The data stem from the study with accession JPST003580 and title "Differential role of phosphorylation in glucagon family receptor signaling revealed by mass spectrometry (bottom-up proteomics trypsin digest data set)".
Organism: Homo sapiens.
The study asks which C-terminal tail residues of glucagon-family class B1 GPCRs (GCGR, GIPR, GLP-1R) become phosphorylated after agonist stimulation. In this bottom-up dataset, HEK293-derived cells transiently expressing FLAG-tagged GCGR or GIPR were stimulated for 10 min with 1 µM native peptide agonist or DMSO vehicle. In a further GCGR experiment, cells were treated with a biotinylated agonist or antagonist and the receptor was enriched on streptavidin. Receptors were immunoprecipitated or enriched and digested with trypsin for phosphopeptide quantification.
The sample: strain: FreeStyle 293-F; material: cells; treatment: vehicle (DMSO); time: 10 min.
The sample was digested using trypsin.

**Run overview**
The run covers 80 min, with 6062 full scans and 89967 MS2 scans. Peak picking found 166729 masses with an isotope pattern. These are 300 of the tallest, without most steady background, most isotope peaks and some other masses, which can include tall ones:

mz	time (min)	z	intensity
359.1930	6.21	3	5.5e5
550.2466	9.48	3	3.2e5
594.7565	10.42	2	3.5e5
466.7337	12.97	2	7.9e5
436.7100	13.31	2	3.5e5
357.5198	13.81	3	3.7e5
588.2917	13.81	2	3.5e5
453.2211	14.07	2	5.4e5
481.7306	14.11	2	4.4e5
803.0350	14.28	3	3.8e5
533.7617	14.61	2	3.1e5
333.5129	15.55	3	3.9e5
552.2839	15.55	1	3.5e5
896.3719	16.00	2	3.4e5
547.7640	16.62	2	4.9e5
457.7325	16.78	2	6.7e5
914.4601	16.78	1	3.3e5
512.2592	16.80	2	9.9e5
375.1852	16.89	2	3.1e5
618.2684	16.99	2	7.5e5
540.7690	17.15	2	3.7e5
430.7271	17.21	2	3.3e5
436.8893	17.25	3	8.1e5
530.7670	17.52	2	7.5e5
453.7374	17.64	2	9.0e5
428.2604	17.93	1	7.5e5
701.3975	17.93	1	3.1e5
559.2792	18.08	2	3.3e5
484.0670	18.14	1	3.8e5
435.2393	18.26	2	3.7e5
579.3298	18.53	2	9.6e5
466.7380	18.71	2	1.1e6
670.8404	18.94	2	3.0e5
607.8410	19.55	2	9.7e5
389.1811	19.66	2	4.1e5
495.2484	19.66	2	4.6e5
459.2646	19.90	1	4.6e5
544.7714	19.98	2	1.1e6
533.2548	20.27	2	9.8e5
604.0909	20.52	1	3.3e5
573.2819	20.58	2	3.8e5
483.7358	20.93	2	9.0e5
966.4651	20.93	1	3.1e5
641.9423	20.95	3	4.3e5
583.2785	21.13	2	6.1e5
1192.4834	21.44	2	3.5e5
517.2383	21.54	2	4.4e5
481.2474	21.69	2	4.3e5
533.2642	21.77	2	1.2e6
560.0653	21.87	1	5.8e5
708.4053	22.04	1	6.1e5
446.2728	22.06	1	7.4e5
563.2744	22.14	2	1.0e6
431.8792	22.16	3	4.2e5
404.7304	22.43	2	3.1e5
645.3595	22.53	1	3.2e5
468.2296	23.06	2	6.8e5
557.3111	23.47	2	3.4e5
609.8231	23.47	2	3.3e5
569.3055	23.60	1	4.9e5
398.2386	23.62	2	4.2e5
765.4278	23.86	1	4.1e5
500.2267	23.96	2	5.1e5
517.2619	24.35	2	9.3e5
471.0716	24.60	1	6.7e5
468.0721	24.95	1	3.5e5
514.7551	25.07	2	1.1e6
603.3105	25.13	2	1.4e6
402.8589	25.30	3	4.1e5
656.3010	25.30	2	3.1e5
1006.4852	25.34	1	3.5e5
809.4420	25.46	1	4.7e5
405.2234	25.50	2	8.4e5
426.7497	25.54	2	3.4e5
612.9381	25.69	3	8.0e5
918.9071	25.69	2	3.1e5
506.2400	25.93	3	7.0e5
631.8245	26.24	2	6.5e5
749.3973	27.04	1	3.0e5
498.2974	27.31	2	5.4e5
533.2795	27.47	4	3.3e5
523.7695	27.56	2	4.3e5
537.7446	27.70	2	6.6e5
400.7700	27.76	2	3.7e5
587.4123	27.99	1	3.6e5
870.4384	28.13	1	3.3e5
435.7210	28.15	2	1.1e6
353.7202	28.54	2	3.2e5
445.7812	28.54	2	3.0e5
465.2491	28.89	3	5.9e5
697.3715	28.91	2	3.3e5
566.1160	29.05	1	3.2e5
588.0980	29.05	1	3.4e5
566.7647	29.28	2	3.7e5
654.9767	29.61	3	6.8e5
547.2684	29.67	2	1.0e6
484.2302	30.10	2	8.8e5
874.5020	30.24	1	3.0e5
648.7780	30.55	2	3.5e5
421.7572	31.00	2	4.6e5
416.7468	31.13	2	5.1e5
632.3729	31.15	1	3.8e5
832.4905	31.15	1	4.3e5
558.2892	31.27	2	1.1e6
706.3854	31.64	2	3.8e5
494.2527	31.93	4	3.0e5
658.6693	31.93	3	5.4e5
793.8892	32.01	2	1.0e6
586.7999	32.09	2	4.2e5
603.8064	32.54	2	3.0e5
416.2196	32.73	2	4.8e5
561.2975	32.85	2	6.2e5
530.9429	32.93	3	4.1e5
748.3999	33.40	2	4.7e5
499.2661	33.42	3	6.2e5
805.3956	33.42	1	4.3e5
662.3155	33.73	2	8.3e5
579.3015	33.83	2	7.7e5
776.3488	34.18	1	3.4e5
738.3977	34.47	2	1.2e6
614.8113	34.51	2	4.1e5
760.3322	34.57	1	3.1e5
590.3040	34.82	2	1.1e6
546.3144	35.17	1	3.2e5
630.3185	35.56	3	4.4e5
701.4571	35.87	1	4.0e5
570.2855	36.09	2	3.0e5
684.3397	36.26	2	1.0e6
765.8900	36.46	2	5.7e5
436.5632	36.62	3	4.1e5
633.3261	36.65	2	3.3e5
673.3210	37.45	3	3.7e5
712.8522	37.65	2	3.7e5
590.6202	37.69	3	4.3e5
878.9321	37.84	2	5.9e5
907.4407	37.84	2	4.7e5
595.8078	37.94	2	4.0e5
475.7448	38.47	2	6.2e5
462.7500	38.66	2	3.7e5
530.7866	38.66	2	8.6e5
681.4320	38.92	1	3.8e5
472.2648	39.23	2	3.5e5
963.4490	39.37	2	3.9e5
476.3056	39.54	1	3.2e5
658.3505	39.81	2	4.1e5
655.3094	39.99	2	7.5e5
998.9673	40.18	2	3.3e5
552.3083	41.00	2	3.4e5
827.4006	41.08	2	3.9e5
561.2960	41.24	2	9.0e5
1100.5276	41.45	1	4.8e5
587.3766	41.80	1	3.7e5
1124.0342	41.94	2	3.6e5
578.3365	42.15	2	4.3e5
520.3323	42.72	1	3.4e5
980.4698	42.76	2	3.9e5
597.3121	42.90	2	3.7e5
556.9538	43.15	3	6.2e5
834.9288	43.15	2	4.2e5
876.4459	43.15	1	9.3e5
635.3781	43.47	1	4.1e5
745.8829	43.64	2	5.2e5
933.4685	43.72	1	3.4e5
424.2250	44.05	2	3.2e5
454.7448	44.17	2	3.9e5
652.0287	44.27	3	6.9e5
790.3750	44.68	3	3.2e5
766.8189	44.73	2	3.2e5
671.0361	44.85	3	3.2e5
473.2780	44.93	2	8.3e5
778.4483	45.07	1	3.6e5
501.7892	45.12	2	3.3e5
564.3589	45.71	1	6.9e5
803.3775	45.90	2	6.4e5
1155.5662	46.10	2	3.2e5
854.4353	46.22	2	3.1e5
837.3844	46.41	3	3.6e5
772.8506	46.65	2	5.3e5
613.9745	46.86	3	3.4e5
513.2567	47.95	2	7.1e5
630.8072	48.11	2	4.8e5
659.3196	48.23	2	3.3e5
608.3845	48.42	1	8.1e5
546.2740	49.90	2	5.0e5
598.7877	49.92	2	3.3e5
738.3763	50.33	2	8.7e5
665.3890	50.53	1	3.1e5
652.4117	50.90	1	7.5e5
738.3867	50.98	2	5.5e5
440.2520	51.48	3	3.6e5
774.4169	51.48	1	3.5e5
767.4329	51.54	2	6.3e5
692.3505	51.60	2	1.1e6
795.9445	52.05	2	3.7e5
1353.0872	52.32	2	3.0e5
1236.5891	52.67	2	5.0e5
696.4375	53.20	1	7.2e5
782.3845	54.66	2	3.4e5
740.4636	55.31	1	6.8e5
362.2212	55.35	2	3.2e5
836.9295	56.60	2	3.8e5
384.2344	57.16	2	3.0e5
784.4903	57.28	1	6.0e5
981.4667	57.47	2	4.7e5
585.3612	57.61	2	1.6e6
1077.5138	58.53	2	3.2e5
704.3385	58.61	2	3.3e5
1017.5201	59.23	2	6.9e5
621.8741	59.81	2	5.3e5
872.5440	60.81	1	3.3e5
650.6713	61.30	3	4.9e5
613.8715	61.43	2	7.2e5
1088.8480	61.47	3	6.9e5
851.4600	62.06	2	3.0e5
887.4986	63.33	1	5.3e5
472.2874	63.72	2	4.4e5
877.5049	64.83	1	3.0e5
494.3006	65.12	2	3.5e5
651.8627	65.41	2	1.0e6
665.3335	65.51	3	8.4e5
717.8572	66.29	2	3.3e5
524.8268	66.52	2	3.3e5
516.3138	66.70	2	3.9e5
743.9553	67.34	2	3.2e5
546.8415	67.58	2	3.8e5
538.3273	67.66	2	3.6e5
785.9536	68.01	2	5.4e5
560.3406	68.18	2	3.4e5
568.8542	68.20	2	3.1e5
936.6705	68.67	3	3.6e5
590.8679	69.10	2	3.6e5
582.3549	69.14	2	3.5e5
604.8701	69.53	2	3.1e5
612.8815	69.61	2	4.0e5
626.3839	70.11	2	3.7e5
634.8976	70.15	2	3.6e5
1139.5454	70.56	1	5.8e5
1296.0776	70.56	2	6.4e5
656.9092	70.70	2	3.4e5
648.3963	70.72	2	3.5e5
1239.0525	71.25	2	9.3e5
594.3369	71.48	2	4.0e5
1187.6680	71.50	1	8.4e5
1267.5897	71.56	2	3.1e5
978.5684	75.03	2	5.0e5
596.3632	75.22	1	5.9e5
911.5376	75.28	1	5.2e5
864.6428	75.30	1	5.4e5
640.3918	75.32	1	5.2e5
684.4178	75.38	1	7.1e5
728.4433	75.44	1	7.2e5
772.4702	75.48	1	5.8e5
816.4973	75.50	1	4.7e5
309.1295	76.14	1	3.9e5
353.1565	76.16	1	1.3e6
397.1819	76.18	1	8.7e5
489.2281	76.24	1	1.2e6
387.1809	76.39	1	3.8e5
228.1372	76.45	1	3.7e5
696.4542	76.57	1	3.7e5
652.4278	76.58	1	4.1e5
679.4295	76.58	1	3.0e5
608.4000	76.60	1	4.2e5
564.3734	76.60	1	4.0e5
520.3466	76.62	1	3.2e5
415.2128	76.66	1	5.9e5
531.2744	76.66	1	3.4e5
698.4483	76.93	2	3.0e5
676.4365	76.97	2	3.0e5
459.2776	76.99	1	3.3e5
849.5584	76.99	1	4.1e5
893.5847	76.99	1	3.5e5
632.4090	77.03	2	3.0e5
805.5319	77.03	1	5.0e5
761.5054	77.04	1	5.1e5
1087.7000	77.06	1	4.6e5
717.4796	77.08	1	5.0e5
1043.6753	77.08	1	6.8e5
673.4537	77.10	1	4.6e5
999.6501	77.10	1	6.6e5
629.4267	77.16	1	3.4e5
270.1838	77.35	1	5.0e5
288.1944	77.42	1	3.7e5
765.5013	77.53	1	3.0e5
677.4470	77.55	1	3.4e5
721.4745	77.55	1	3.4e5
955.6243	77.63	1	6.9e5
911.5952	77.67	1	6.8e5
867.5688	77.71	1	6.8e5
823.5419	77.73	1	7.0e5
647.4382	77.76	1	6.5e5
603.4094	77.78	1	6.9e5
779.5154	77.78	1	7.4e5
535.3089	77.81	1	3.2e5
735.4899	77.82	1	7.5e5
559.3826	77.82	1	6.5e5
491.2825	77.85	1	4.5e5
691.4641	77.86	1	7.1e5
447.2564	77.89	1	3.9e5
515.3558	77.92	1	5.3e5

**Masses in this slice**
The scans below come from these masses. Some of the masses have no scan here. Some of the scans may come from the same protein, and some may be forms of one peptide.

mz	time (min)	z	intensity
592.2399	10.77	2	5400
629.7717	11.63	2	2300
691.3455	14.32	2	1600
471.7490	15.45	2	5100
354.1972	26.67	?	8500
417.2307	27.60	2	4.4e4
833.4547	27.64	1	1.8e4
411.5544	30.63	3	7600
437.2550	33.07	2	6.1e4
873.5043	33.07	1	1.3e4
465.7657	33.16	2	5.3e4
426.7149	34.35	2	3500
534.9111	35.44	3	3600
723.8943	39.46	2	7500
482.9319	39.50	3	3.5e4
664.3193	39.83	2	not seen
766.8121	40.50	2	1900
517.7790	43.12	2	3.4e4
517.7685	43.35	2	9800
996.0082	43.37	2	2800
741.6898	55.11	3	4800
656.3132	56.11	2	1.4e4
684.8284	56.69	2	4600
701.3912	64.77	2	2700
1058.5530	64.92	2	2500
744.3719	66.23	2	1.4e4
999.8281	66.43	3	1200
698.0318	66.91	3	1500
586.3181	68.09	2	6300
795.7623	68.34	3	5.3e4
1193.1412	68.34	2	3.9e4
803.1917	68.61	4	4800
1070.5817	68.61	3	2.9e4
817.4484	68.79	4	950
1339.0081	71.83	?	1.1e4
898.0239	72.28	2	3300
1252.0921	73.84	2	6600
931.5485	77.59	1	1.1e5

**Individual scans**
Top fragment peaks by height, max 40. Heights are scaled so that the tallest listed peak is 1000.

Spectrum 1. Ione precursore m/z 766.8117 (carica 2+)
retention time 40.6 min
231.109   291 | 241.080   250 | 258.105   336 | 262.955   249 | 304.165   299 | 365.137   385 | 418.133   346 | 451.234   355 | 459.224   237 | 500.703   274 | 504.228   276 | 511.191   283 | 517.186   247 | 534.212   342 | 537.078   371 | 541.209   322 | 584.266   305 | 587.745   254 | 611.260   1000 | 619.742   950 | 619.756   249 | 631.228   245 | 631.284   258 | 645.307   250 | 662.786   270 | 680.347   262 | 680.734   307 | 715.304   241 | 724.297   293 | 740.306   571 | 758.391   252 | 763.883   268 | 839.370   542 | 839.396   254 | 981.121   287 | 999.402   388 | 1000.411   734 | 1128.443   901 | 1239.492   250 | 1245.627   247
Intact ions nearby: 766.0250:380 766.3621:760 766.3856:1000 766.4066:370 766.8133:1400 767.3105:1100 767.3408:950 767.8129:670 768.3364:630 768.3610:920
Peaks accounted for:
304.165	y2 +ER
451.234	y3 +F
611.260	y4 +C(+57.02)
740.306	y5 +E
839.370	y6 +V
999.402	y7 +C(+57.02)
1128.443	y8 +E
534.212	b4
1239.492	y9-NH3
619.756	y9-H2O²⁺
517.186	b4-NH3
Proposed peptides:
- EFQEC(+57.02)VEC(+57.02)FER, very high, 99%

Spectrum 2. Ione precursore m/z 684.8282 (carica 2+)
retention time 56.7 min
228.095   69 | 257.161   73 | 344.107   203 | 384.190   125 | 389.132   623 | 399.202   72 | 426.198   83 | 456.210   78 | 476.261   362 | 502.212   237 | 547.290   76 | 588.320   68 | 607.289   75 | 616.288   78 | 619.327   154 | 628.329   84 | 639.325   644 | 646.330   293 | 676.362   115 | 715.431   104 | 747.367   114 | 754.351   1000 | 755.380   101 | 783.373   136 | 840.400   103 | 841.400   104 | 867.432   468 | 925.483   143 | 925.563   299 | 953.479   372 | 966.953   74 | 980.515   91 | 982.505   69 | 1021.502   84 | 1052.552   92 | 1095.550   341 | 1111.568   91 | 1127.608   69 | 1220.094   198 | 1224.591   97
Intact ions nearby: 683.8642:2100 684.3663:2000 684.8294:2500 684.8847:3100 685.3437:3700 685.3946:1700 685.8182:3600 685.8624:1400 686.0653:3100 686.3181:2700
Peaks accounted for:
476.261	y4
639.325	y5 +Y
754.351	y6 +D
867.432	y7 +L
980.515	y8 +L
1095.550	y9 +D
1224.591	y10 +E
389.132	b3 +(+57.02)-SED
502.212	b4 +L
Proposed peptides:
- (+57.02)-SEDLLDYGPFR, moderate, 75%

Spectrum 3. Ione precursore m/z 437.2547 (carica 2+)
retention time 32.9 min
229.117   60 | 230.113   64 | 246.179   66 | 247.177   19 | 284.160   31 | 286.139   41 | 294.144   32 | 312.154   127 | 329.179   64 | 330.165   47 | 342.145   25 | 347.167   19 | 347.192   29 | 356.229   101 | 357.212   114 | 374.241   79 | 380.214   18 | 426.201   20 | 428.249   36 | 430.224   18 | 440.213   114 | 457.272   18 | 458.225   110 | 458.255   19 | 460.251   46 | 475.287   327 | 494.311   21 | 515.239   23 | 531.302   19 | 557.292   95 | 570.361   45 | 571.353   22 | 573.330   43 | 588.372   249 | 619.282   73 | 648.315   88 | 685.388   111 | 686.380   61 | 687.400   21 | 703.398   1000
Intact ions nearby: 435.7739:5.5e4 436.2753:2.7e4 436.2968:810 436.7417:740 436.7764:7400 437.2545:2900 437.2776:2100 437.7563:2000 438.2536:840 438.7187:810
Peaks accounted for:
246.179	y2 +VK
374.241	y3 +Q
475.287	y4 +T
588.372	y5 +L
703.398	y6 +D
286.139	b3 +GID
356.229	y3-H2O
357.212	y3-NH3
457.272	y4-H2O
458.255	y4-NH3
570.361	y5-H2O
685.388	y6-H2O
686.380	y6-NH3
428.249	prec-H2O²⁺
229.117	internal ID
230.113	internal TQ
312.154	internal DLT-H2O
329.179	internal TQV
330.165	internal DLT
458.225	internal DLTQ
Proposed peptides:
- GIDLTQVK, very high, 99%

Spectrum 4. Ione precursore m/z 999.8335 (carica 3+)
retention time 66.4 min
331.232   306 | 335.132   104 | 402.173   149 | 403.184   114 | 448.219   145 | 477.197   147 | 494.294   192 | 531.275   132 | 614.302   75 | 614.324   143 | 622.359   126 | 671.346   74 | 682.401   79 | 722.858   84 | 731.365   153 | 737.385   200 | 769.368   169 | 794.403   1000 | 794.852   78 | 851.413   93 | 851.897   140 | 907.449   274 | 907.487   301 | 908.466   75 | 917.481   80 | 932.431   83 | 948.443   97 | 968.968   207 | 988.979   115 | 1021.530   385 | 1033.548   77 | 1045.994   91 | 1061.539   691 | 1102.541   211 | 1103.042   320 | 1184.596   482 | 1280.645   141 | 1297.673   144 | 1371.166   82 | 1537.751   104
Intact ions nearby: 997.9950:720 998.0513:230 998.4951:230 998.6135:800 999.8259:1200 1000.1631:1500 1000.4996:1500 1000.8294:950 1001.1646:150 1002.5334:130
Peaks accounted for:
331.232	y3 +ALK
494.294	y4 +Y
622.359	y5 +Q
737.385	y6 +D
794.403	y7 +G
907.487	y8 +L
1021.530	y9 +N
1184.596	y10 +Y
1297.673	y11 +L
968.968	y16²⁺
402.173	b3 +THY
614.324	b5 +IV
671.346	b6 +G
948.443	b8 +YN
1061.539	b9 +L
531.275	b9²⁺
1537.751	b13
769.368	b13²⁺
907.449	b15²⁺ +YL
988.979	b16²⁺ +Y
1045.994	b17²⁺ +N
1102.541	b18²⁺ +L
1280.645	y11-NH3
1371.166	y23-H2O²⁺
614.302	b11-H2O²⁺
1033.548	a9
335.132	internal GYN
448.219	internal GYNL
477.197	internal PSYE
1103.042	b18²⁺+i
Proposed peptides:
- THYIVGYNLPSYEYLYNLGDQYALK, very high, 99%

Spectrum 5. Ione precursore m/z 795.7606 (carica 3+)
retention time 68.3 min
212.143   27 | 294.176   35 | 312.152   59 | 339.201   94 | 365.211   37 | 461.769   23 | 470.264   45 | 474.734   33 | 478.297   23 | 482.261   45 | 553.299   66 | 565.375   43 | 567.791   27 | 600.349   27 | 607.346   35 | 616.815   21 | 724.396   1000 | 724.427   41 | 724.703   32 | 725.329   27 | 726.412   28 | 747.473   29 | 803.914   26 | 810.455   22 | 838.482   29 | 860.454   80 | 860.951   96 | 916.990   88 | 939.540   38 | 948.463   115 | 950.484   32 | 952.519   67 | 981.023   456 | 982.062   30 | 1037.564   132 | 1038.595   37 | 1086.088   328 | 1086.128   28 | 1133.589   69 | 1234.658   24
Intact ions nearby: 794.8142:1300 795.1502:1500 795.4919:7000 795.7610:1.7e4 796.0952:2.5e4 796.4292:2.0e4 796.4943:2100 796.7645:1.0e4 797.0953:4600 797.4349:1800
Peaks accounted for:
294.176	y2 +FK
607.346	y5 +IEA
948.463	y8 +PED
474.734	y8²⁺
1133.589	y10 +GK
803.914	y14²⁺
860.454	y15²⁺ +I
916.990	y16²⁺ +I
952.519	y17²⁺ +A
981.023	y18²⁺ +G
1037.564	y19²⁺ +I
1086.088	y20²⁺ +P
724.396	y20³⁺
312.152	b3 +DVP
482.261	b5 +IG
553.299	b6 +A
339.201	internal PIGA
860.951	y15²⁺+i
Proposed peptides:
- DVPIGAIIC(+57.02)ITVGKPEDIEAFK, very high, 99%

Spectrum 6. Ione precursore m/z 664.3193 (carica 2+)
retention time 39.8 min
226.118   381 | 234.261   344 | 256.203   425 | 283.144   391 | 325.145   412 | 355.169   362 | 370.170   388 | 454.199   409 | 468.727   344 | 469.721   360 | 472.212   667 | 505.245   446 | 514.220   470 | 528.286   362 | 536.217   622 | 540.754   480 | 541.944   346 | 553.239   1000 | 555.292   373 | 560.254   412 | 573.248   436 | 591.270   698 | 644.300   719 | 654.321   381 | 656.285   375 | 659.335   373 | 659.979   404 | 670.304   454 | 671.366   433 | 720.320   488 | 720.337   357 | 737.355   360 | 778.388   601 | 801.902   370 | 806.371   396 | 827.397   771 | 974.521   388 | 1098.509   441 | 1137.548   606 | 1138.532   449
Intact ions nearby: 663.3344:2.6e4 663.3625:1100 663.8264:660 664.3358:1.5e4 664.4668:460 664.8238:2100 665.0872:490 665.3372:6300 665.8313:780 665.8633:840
Peaks accounted for:
591.270	y8
553.239	b5
737.355	b7 +LA
1137.548	b13
644.300	y9-H2O
536.217	b5-NH3
720.337	b7-NH3
806.371	b8-H2O
283.144	a2
Proposed peptides:
- YFAGNLASGGAAGAT, low, 60%

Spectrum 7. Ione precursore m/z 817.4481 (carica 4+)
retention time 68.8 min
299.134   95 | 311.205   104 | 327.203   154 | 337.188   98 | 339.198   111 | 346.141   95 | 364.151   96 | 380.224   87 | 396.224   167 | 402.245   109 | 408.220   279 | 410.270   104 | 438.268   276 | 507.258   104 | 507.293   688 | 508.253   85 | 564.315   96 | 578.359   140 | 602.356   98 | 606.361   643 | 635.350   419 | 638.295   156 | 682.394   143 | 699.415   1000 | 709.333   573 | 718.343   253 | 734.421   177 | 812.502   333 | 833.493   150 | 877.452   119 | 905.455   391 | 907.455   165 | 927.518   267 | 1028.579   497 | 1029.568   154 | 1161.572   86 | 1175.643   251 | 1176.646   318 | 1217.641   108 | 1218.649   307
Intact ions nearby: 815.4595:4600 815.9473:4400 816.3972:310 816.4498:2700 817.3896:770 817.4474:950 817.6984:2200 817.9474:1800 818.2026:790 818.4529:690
Peaks accounted for:
402.245	y3 +NIR
602.356	y5 +IS
699.415	y6 +P
812.502	y7 +I
927.518	y8 +D
1028.579	y9 +T
1175.643	y10 +F
1217.641	y24²⁺
396.224	b4
564.315	b6 +PA
635.350	b7 +A
734.421	b8 +V
833.493	b9 +V
682.394	y6-NH3
337.188	internal APAP
346.141	internal FTD-H2O
364.151	internal FTD
507.258	internal PPTGPG
507.293	internal PAPAAV
1176.646	y10+i
Proposed peptides:
- (+57.02)-VAPAPAAVVPPTGPGMAPVPTGVFTDIPISNIR, low, 40%

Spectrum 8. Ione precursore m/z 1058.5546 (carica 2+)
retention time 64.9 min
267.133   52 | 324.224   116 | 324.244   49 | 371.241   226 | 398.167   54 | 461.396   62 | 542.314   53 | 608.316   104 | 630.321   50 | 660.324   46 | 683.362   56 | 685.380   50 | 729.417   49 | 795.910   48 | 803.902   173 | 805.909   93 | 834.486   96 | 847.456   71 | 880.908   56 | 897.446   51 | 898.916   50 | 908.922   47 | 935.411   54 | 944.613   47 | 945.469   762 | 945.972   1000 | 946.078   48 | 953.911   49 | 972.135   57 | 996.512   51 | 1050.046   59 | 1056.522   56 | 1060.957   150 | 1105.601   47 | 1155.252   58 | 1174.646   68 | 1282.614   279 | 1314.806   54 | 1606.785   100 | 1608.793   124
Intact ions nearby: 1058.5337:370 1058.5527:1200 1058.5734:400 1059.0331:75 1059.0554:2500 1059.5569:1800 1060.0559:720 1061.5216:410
Peaks accounted for:
371.241	y3 +PVR
685.380	y5 +QW
1056.522	y8 +NEQ
1282.614	y10 +PE
1606.785	y13 +PNL
803.902	y13²⁺
945.469	y15²⁺ +PW
324.224	b3 +LLP
834.486	b7
1050.046	prec-NH3²⁺
608.316	internal PWPNL
945.972	y15²⁺+i
Proposed peptides:
- LLPWPNLPENEQQWPVR, very high, 99%

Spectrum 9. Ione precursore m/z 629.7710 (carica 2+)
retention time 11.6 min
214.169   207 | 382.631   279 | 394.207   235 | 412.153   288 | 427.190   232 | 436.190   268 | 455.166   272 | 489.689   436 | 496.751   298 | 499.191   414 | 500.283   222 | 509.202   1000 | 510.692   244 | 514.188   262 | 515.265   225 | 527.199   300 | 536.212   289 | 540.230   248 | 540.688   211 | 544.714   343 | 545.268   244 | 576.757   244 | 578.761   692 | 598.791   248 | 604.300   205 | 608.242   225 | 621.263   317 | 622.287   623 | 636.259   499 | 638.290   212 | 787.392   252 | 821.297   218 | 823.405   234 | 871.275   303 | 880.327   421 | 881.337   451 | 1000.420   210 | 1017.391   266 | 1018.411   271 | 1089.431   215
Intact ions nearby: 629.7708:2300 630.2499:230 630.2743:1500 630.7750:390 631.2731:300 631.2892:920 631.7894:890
Peaks accounted for:
436.190	y3 +C(+57.02)EK
636.259	y5 +AE
880.327	y7 +ED
1017.391	y8 +H
509.202	y8²⁺
544.714	y9²⁺ +A
536.212	y9-NH3²⁺
621.263	prec-NH3²⁺
881.337	y7+i
Proposed peptides:
- (+57.02)-LAHEDAEC(+57.02)EK, moderate, 75%

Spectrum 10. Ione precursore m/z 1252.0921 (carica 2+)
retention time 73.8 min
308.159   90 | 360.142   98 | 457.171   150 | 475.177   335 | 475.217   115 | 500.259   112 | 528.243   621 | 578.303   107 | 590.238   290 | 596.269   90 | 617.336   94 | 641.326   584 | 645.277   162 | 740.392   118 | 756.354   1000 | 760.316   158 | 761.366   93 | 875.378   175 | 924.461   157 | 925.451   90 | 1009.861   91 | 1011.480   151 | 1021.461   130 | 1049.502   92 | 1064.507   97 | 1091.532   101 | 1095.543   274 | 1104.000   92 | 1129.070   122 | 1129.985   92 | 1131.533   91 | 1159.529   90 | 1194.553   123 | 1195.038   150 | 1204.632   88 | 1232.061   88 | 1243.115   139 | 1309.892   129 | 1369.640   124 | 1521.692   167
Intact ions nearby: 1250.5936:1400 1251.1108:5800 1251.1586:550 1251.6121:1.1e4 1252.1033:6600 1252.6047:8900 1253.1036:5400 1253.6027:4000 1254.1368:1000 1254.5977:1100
Peaks accounted for: none
Proposed peptides: no peptide assigned

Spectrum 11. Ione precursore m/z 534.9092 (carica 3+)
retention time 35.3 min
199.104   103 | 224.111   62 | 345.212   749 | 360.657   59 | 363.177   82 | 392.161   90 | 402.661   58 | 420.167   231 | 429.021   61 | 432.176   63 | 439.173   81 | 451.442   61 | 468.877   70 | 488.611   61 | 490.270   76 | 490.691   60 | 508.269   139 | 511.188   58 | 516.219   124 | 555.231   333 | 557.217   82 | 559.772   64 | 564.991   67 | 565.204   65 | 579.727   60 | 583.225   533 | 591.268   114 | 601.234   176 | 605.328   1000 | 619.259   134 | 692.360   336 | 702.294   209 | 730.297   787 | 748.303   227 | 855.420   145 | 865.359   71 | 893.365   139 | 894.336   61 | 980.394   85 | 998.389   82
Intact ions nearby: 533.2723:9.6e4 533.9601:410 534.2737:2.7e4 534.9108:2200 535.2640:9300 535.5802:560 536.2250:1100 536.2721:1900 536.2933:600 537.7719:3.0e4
Peaks accounted for:
345.212	y3 +PTK
508.269	y4 +Y
605.328	y5 +P
692.360	y6 +S
855.420	y7 +Y
601.234	b5
748.303	b6 +F
998.389	b8 +YS
490.270	y4-H2O
583.225	b5-H2O
730.297	b6-H2O
894.336	b7-NH3
980.394	b8-H2O
490.691	b8-H2O²⁺
Proposed peptides:
- EGNHYFYSPYPTK, very high, 99%

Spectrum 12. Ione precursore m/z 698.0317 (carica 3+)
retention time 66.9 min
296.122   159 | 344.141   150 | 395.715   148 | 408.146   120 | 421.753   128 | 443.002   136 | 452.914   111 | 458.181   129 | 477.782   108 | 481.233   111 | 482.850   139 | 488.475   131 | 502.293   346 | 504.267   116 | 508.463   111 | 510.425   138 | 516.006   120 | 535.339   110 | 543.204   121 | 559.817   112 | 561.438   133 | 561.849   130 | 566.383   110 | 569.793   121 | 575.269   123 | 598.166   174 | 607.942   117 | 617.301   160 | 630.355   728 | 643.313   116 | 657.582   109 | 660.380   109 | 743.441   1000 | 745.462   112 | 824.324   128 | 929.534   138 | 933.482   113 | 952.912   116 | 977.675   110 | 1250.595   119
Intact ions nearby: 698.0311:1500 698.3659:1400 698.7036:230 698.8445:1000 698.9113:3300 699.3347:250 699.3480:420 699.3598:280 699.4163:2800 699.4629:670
Peaks accounted for:
502.293	y4
630.355	y5 +Q
743.441	y6 +L
421.753	y7²⁺ +V
929.534	y8 +S
344.141	b3 +EDV
1250.595	b11
481.233	internal TLEH
Proposed peptides:
- EDVTLEHLPESVLQDVIR, high, 85%

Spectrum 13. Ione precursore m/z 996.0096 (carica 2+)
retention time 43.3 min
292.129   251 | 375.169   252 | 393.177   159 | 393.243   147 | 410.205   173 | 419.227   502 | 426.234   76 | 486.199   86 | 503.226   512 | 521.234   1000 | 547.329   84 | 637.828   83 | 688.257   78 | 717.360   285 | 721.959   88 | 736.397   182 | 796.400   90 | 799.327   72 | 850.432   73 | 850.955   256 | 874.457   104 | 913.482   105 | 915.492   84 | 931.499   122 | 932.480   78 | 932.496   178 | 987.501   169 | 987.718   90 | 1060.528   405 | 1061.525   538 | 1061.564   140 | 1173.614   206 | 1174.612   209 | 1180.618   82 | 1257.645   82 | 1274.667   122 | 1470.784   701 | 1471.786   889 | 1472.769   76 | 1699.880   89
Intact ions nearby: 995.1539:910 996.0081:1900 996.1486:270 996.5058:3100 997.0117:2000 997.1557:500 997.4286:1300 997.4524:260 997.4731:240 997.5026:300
Peaks accounted for:
419.227	y4
874.457	y8
1060.528	y10 +GE
1173.614	y11 +L
1274.667	y12 +T
637.828	y12²⁺
1470.784	y14 +PV
1699.880	y16 +TQ
850.432	y16²⁺
292.129	b2 +YQ
393.177	b3 +T
521.234	b4 +Q
717.360	b6 +PV
931.499	b8 +TL
1257.645	y12-NH3
375.169	b3-H2O
503.226	b4-H2O
913.482	b8-H2O
987.501	prec-NH3²⁺
426.234	internal TQPV
1061.525	y10+i
1174.612	y11+i
1471.786	y14+i
Proposed peptides:
- YQTQPVTLGEVEQVQSGK, high, 90%

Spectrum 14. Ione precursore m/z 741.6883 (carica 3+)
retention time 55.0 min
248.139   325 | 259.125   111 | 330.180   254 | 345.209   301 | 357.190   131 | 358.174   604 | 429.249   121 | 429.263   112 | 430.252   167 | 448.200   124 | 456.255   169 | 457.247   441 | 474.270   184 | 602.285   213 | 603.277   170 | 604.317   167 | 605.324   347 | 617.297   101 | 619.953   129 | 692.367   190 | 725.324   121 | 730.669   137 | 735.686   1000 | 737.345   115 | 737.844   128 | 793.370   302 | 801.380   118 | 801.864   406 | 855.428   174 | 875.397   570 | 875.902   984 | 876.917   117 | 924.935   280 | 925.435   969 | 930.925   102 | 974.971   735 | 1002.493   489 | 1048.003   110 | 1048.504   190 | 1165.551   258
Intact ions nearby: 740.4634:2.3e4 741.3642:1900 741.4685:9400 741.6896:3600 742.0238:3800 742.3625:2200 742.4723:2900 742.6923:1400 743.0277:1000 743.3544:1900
Against scan 11, the neutral mass is about 620.34 Da heavier. Shared peaks include that scan's y3, y5, y6 and y7.
Peaks accounted for:
345.209	y3 +PTK
605.324	y5 +PY
692.367	y6 +S
855.428	y7 +Y
1002.493	y8 +F
1165.551	y9 +Y
737.345	y12²⁺ +GNH
801.864	y13²⁺ +E
875.397	y14²⁺ +F
924.935	y15²⁺ +V
1048.003	y17²⁺ +FV
474.270	b4
357.190	b3-H2O
358.174	b3-NH3
456.255	b4-H2O
457.247	b4-NH3
604.317	b5-NH3
602.285	b10-H2O²⁺
930.925	b15-H2O²⁺
248.139	a2
735.686	prec-H2O³⁺
448.200	internal HYF
737.844	y12²⁺+i
875.902	y14²⁺+i
1048.504	y17²⁺+i
Proposed peptides:
- QFVVFEGNHYFYSPYPTK, very high, 99%

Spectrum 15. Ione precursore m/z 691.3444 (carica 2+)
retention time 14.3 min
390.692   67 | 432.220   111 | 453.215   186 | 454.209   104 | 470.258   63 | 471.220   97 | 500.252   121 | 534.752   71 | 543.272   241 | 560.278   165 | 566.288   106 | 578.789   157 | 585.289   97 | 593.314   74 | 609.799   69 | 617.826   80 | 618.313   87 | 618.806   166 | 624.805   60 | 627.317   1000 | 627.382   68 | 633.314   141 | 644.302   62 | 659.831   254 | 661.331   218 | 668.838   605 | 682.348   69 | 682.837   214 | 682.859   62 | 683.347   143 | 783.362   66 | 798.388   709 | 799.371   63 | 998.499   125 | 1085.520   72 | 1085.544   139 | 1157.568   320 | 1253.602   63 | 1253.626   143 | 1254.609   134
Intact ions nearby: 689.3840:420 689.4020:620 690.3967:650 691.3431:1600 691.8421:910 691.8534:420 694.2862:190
Peaks accounted for:
432.220	y4
560.278	y5 +Q
661.331	y6 +T
798.388	y7 +H
998.499	y9 +SL
1085.544	y10 +S
543.272	y10²⁺
578.789	y11²⁺ +A
1253.626	y12 +P
627.317	y12²⁺
471.220	b5
644.302	y6-NH3
390.692	y7-H2O²⁺
534.752	y10-NH3²⁺
618.313	y12-H2O²⁺
618.806	y12-NH3²⁺
453.215	b5-H2O
566.288	b6-H2O
682.348	prec-H2O²⁺
682.837	prec-NH3²⁺
Proposed peptides:
- (+57.02)-APASSLHTQEAGR, high, 90%

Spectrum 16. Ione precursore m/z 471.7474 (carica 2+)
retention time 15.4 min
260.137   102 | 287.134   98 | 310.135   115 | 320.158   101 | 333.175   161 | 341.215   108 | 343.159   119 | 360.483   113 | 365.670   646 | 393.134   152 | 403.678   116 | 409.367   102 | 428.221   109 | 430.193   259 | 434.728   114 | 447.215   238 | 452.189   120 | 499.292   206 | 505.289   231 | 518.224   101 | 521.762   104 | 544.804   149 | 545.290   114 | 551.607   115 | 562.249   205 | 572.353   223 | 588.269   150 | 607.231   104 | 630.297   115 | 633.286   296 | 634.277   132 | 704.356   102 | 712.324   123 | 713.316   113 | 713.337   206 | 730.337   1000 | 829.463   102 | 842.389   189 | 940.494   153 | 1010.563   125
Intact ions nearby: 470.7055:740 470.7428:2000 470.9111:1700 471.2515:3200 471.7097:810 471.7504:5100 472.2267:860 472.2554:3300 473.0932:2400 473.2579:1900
Peaks accounted for:
333.175	y2 +E(+57.02)K
447.215	y3 +N
562.249	y4 +D
633.286	y5 +A
730.337	y6 +P
365.670	y6²⁺
430.193	y3-NH3
712.324	y6-H2O
713.316	y6-NH3
Proposed peptides:
- LVPADNE(+57.02)K, moderate, 70%

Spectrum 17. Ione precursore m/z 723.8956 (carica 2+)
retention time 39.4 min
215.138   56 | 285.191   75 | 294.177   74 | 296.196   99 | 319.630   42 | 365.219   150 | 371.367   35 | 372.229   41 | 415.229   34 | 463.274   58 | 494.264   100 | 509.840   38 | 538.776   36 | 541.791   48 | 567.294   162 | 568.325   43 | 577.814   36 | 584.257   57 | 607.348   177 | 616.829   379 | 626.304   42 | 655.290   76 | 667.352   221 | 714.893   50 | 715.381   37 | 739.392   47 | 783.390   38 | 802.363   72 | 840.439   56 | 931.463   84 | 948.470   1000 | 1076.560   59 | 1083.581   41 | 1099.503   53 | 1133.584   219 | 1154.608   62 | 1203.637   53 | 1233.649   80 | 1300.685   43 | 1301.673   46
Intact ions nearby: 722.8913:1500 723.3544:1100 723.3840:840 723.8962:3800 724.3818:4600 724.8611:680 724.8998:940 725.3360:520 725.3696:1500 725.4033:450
Against scan 5, the neutral mass is about 938.48 Da lighter. Recurring here: that scan's y2, y5, y8 and y10.
Peaks accounted for:
294.177	y2 +FK
365.219	y3 +A
494.264	y4 +E
607.348	y5 +I
948.470	y8 +PED
1076.560	y9 +K
538.776	y9²⁺
1133.584	y10 +G
567.294	y10²⁺
616.829	y11²⁺ +V
667.352	y12²⁺ +T
215.138	b2 +IT
840.439	b8
541.791	b10²⁺ +IE
1300.685	b12 +AF
296.196	b3-H2O
714.893	prec-H2O²⁺
715.381	prec-NH3²⁺
285.191	internal VGK
584.257	internal PEDIE
655.290	internal PEDIEA
Proposed peptides:
- ITVGKPEDIEAFK, very high, 99%

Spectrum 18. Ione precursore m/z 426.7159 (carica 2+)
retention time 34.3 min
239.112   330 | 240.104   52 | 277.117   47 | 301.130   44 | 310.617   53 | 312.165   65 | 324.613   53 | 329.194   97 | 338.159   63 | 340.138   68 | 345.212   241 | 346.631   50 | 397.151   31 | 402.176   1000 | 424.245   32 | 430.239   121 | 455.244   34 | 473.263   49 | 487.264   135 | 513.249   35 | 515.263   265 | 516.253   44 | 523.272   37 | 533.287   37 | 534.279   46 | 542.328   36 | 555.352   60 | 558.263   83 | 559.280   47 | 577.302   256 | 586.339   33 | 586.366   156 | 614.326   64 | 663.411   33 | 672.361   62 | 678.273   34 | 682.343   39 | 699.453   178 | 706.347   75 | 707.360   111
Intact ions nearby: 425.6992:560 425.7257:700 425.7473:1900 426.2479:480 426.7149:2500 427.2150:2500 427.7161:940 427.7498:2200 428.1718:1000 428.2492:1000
Peaks accounted for:
239.112	b2 +TH
402.176	b3 +Y
515.263	b4 +I
614.326	b5 +V
487.264	a4
586.339	a5
Proposed peptides:
- THYIVGY, low, 60%

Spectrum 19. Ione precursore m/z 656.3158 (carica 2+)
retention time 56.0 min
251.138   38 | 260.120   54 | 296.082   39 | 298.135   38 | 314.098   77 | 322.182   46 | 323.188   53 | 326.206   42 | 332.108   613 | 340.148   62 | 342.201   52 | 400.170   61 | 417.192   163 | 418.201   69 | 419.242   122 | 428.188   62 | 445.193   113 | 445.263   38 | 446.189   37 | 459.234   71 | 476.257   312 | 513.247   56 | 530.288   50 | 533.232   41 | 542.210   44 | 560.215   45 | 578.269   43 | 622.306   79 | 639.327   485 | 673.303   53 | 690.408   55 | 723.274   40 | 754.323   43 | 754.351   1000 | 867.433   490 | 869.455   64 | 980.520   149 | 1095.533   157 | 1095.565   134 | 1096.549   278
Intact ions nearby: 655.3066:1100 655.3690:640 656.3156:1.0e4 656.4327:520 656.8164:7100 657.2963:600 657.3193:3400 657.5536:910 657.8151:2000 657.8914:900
Peaks accounted for:
322.182	y2 +FR
419.242	y3 +P
476.257	y4 +G
639.327	y5 +Y
754.351	y6 +D
867.433	y7 +L
980.520	y8 +L
1095.533	y9 +D
332.108	b3 +SED
445.193	b4 +L
673.303	b6 +LD
459.234	y4-NH3
622.306	y5-NH3
314.098	b3-H2O
342.201	internal DLL
Proposed peptides:
- SEDLLDYGPFR, very high, 99%

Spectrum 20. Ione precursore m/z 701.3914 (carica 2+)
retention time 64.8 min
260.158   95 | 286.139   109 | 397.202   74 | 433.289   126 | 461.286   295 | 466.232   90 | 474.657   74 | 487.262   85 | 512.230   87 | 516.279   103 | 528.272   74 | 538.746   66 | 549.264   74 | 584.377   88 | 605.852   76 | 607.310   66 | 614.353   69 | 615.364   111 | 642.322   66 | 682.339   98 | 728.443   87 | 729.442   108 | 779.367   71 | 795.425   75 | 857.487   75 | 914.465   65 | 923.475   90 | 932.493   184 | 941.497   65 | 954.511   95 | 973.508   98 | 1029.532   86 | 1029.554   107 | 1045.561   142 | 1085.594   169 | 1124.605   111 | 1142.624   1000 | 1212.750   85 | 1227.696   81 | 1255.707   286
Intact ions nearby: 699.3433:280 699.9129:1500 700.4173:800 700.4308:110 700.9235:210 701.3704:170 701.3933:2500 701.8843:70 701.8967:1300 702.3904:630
Peaks accounted for:
260.158	y2 +IQ
941.497	y9
461.286	b4
615.364	b6 +PG
728.443	b7 +L
857.487	b8 +E
1085.594	b10 +DL
1142.624	b11 +G
1255.707	b12 +I
528.272	y5-NH3
923.475	y9-H2O
954.511	b9-H2O
1124.605	b11-H2O
433.289	a4
286.139	internal DLG
Proposed peptides:
- LPHLPGLEDLGIQ, very high, 99%

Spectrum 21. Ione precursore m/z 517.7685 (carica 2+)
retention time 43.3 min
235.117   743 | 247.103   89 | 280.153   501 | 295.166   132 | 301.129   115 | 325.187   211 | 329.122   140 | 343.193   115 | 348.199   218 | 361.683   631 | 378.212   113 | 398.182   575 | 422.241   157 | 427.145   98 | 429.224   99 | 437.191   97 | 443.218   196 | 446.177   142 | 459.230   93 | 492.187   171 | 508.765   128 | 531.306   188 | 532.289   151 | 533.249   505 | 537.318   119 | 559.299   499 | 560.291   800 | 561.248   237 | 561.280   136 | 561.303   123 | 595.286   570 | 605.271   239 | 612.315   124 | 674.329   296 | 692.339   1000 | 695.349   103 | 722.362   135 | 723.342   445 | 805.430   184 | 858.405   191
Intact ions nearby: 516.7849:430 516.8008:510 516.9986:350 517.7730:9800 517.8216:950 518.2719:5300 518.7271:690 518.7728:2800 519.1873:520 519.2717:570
Peaks accounted for:
295.166	y2 +YL
595.286	y4 +HY
692.339	y5 +P
805.430	y6 +I
343.193	b3 +QTI
325.187	b3-H2O
422.241	b4-H2O
559.299	b5-H2O
560.291	b5-NH3
280.153	b5-H2O²⁺
722.362	b6-H2O
723.342	b6-NH3
361.683	b6-H2O²⁺
443.218	b7-H2O²⁺
508.765	prec-H2O²⁺
235.117	internal PH
301.129	internal HY
398.182	internal PHY
561.248	internal PHYY
Proposed peptides:
- QTIPHYYL, very high, 98%

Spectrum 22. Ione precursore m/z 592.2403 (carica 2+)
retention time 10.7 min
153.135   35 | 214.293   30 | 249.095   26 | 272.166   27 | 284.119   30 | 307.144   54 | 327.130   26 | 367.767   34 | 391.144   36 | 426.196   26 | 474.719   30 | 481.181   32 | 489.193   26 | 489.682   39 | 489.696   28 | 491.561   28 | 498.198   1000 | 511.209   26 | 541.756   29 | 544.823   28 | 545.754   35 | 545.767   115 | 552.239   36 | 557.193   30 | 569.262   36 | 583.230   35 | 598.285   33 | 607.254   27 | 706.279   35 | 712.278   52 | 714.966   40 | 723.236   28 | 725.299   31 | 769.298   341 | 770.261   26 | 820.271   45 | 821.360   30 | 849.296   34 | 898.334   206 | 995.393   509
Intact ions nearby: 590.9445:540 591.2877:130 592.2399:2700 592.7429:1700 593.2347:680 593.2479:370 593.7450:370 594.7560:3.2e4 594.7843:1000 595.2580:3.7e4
Peaks accounted for:
307.144	y2 +C(+57.02)K
552.239	y5 +SSA
712.278	y6 +C(+57.02)
769.298	y7 +G
898.334	y8 +E
995.393	y9 +P
498.198	y9²⁺
489.193	y9-H2O²⁺
489.682	y9-NH3²⁺
583.230	prec-H2O²⁺
489.696	y9-H2O²⁺+i
Proposed peptides:
- STPEGC(+57.02)SSAC(+57.02)K, very high, 99%

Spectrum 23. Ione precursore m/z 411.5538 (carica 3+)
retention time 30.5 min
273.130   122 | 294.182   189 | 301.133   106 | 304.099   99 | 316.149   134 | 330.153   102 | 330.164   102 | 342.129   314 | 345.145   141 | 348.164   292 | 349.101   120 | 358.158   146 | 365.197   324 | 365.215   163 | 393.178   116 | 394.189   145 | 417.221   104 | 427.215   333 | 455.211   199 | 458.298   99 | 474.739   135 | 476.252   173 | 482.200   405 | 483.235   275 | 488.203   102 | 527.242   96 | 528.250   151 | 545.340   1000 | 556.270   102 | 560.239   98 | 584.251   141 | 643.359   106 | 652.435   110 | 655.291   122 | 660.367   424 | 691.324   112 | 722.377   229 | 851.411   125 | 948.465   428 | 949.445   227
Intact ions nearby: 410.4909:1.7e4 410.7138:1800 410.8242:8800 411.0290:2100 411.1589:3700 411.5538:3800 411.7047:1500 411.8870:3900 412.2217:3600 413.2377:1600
Relative to scan 17, the neutral mass is about 214.14 Da lighter. Recurring here: scan 17's y2, y3 and y8.
Peaks accounted for:
294.182	y2 +FK
365.215	y3 +A
722.377	y6 +DIE
851.411	y7 +E
948.465	y8 +P
474.739	y8²⁺
476.252	y4-H2O
Proposed peptides:
- VGKPEDIEAFK, very high, 99%

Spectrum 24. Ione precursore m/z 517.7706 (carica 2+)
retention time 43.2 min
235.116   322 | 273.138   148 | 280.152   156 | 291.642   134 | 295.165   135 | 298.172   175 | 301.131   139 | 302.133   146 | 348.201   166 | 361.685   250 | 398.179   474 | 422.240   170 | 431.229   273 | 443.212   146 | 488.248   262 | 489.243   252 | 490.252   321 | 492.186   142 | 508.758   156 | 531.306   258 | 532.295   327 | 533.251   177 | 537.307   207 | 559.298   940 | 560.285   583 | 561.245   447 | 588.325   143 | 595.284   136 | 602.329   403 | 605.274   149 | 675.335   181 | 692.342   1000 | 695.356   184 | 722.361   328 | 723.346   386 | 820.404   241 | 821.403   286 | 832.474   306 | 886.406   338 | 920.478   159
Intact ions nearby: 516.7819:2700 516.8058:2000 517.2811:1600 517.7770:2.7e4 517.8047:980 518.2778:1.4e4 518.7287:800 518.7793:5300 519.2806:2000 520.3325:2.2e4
Same precursor as scan 21 and at about the same time. The peaks in common include that scan's y2, y4 and y5.
Peaks accounted for:
295.165	y2 +YL
595.284	y4 +HY
692.342	y5 +P
422.240	b4-H2O
559.298	b5-H2O
560.285	b5-NH3
280.152	b5-H2O²⁺
722.361	b6-H2O
723.346	b6-NH3
361.685	b6-H2O²⁺
886.406	b7-NH3
443.212	b7-H2O²⁺
508.758	prec-H2O²⁺
301.131	internal HY
348.201	internal IPH
398.179	internal PHY
561.245	internal PHYY
Proposed peptides:
- QTIPHYYL, moderate, 70%

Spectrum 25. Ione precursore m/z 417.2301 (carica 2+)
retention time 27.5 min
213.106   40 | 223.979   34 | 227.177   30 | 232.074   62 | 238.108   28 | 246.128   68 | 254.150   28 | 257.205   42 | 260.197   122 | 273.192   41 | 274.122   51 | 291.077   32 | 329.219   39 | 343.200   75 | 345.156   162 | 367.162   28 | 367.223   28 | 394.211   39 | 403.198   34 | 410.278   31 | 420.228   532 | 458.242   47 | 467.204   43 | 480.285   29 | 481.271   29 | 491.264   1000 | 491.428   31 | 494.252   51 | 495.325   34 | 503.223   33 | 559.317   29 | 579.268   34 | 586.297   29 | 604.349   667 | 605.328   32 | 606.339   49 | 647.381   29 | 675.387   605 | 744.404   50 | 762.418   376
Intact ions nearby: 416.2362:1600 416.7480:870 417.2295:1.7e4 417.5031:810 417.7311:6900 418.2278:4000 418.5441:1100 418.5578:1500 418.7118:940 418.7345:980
Peaks accounted for:
260.197	y2 +LK
420.228	y3 +C(+57.02)
491.264	y4 +A
604.349	y5 +L
675.387	y6 +A
762.418	y7 +S
343.200	b4
403.198	y3-NH3
744.404	y7-H2O
232.074	internal AC(+57.02)
246.128	internal C(+57.02)L-CO
274.122	internal C(+57.02)L
345.156	internal LAC(+57.02)
458.242	internal LAC(+57.02)L
Proposed peptides:
- ASALAC(+57.02)LK, very high, 99%

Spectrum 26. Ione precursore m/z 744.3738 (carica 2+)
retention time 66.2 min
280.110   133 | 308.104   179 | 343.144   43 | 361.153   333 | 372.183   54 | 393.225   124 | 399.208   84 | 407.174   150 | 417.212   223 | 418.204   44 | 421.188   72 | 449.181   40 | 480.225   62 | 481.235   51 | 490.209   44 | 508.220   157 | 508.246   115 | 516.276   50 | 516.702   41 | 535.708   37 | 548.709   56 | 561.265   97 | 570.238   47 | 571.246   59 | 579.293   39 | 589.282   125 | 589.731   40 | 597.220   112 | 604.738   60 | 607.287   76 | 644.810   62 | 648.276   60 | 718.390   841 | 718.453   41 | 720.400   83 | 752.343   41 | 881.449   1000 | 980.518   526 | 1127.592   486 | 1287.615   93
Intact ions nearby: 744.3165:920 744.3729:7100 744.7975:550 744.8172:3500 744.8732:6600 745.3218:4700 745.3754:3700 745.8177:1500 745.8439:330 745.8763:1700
Peaks accounted for:
393.225	y3 +FAR
508.246	y4 +D
718.390	y6 +PL
881.449	y7 +Y
980.518	y8 +V
1127.592	y9 +F
1287.615	y10 +C(+57.02)
361.153	b3 +SLC(+57.02)
508.220	b4 +F
607.287	b5 +V
343.144	b3-H2O
490.209	b4-H2O
589.282	b5-H2O
752.343	b6-H2O
480.225	a4
579.293	a5
280.110	internal C(+57.02)F-CO
308.104	internal C(+57.02)F
407.174	internal C(+57.02)FV
421.188	internal LC(+57.02)F
570.238	internal C(+57.02)FVY
Proposed peptides:
- SLC(+57.02)FVYPLDFAR, very high, 99%

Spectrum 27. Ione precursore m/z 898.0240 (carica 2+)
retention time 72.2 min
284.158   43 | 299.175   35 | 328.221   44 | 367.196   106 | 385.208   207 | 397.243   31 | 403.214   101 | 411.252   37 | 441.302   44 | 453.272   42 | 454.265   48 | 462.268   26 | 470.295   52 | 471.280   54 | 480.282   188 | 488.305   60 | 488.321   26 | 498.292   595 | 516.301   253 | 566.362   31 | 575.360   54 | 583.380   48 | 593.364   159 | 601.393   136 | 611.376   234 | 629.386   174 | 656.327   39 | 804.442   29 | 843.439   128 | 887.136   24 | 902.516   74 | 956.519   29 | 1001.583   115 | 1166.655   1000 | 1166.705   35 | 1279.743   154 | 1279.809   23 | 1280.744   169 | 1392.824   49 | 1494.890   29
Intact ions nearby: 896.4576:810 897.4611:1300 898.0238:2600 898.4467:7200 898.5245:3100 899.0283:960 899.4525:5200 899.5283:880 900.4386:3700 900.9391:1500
Peaks accounted for: none
Proposed peptides: no peptide assigned

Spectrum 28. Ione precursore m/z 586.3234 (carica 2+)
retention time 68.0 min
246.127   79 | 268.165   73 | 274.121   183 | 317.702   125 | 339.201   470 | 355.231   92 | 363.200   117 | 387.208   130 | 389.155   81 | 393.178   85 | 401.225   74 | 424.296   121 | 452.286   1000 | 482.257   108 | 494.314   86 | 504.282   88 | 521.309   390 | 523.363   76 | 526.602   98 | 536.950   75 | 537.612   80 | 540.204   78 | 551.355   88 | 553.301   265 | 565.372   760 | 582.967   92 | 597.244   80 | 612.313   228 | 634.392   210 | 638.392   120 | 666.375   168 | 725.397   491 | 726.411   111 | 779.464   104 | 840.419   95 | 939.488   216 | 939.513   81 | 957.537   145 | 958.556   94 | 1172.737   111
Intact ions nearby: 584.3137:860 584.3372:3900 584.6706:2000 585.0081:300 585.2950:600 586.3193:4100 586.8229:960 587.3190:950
Peaks accounted for:
393.178	y3 +C(+57.02)IT
957.537	y9
482.257	b5
553.301	b6 +A
666.375	b7 +I
779.464	b8 +I
939.488	b9 +C(+57.02)
939.513	y9-H2O
Proposed peptides:
- DVPIGAIIC(+57.02)IT, very high, 99%

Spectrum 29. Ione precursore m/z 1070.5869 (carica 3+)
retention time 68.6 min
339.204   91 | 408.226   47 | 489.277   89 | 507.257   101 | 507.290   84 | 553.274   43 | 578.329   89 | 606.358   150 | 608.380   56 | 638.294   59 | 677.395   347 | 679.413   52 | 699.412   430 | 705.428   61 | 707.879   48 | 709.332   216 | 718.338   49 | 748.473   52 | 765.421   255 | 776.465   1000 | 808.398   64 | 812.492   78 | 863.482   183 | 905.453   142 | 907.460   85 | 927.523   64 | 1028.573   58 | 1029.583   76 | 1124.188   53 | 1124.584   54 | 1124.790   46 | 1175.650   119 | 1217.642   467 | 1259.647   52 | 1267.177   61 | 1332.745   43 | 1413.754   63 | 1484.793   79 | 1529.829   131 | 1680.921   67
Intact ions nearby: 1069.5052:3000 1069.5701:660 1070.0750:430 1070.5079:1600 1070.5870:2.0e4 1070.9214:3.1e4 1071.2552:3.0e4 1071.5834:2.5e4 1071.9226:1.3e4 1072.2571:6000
Peaks accounted for:
489.277	y4
699.412	y6 +PI
812.492	y7 +I
927.523	y8 +D
1028.573	y9 +T
1175.650	y10 +F
1529.829	y14
765.421	y14²⁺
863.482	y16²⁺ +PV
1217.642	y24²⁺
1267.177	y25²⁺ +V
339.204	b4
507.290	b6 +PA
578.329	b7 +A
677.395	b8 +V
776.465	b9 +V
1413.754	b16
1484.793	b17 +A
1680.921	b19 +PV
707.879	y13-H2O²⁺
748.473	a9
408.226	internal PAPAA
507.257	internal PPTGPG
Proposed peptides:
- VAPAPAAVVPPTGPGMAPVPTGVFTDIPISNIR, high, 90%

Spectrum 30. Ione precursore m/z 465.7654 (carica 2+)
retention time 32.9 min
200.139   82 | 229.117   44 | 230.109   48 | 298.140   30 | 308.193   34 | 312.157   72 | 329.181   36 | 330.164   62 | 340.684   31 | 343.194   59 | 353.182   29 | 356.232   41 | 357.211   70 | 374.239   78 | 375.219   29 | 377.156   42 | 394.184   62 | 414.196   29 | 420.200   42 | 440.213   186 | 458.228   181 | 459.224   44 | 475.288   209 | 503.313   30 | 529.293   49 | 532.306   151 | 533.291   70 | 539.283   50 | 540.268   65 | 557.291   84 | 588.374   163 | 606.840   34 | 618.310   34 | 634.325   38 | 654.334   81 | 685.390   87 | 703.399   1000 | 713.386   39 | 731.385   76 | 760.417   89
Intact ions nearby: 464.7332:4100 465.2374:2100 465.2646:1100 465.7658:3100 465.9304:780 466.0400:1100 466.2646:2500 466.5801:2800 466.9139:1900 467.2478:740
Relative to scan 3, this peptide measures about 57.02 Da heavier. The peaks in common include scan 3's y3, y4, y5 and y6.
Peaks accounted for:
374.239	y3 +QVK
475.288	y4 +T
588.374	y5 +L
703.399	y6 +D
557.291	b5
356.232	y3-H2O
357.211	y3-NH3
685.390	y6-H2O
343.194	y6-H2O²⁺
539.283	b5-H2O
200.139	a2
229.117	internal ID
312.157	internal DLT-H2O
329.181	internal TQV
330.164	internal DLT
458.228	internal DLTQ
Proposed peptides:
- (+57.02)-GIDLTQVK, moderate, 75%

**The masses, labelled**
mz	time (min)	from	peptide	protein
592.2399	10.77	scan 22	STPEGC(+57.02)SSAC(+57.02)K	IGF2BP1
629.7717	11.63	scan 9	(+57.02)-LAHEDAEC(+57.02)EK (uncertain)	ABCF2, if the peptide is right
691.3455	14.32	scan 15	(+57.02)-APASSLHTQEAGR	SVIL
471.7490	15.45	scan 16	LVPADNE(+57.02)K (uncertain)	DLAT, if the peptide is right
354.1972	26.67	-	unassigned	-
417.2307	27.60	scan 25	ASALAC(+57.02)LK	DLAT
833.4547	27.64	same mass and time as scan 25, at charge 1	ASALAC(+57.02)LK	DLAT
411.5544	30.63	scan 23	VGKPEDIEAFK	DLAT
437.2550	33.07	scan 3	GIDLTQVK	DLAT
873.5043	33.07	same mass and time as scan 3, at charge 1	GIDLTQVK	DLAT
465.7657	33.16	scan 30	(+57.02)-GIDLTQVK (uncertain)	DLAT, if the peptide is right
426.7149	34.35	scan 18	THYIVGY (uncertain)	RPN1, if the peptide is right
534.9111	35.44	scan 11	EGNHYFYSPYPTK	RPN1
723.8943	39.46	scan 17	ITVGKPEDIEAFK	DLAT
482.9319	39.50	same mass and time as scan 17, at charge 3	ITVGKPEDIEAFK	DLAT
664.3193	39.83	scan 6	YFAGNLASGGAAGAT (uncertain)	SLC25A6 (or a close relative), if the peptide is right
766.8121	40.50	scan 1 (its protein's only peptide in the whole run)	EFQEC(+57.02)VEC(+57.02)FER	TTC27 (rests on one peptide)
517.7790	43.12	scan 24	QTIPHYYL (uncertain)	DLAT, if the peptide is right
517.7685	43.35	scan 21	QTIPHYYL	DLAT
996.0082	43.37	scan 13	YQTQPVTLGEVEQVQSGK	SVIL
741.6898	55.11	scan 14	QFVVFEGNHYFYSPYPTK	RPN1
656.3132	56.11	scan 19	SEDLLDYGPFR	RPN1
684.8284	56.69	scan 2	(+57.02)-SEDLLDYGPFR (uncertain)	RPN1, if the peptide is right
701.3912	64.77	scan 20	LPHLPGLEDLGIQ	NDUFA9
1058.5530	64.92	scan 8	LLPWPNLPENEQQWPVR	XPO6
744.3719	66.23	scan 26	SLC(+57.02)FVYPLDFAR	SLC25A6 (or a close relative)
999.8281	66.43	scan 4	THYIVGYNLPSYEYLYNLGDQYALK	RPN1
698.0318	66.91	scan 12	EDVTLEHLPESVLQDVIR	EXOC7
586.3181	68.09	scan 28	DVPIGAIIC(+57.02)IT	DLAT
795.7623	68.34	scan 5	DVPIGAIIC(+57.02)ITVGKPEDIEAFK	DLAT
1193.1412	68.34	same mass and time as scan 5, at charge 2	DVPIGAIIC(+57.02)ITVGKPEDIEAFK	DLAT
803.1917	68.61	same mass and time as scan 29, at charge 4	VAPAPAAVVPPTGPGMAPVPTGVFTDIPISNIR	DLAT
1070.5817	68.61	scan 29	VAPAPAAVVPPTGPGMAPVPTGVFTDIPISNIR	DLAT
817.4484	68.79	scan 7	(+57.02)-VAPAPAAVVPPTGPGMAPVPTGVFTDIPISNIR (only a guess)	DLAT, if the peptide is right
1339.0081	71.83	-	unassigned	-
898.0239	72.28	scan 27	unassigned	-
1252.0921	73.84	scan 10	unassigned	-
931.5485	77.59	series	probably a PEG-type polymer or detergent, in a series with steps of C2H4O	-

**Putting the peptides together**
- Scans 3, 5, 17, 21, 23, 25, 28 and 29: 8 peptides of Dihydrolipoyllysine-residue acetyltransferase component of pyruvate dehydrogenase complex, mitochondrial (DLAT, P10515). These scans cover residues 156-177, 369-376, 397-429, 441-448 and 483-490 of its 647 residues. Scans 7, 16, 24 and 30 may belong here too.
- Scans 4, 11, 14 and 19: 4 peptides of Dolichyl-diphosphooligosaccharide--protein glycosyltransferase subunit 1 (RPN1, P04843). These scans cover residues 152-169, 194-204 and 328-352 of its 607 residues. Scans 2 and 18 may belong here too.
- Scans 13 and 15: 2 peptides of Supervillin (SVIL, O95425). These scans cover residues 850-867 and 1155-1167 of its 2214 residues.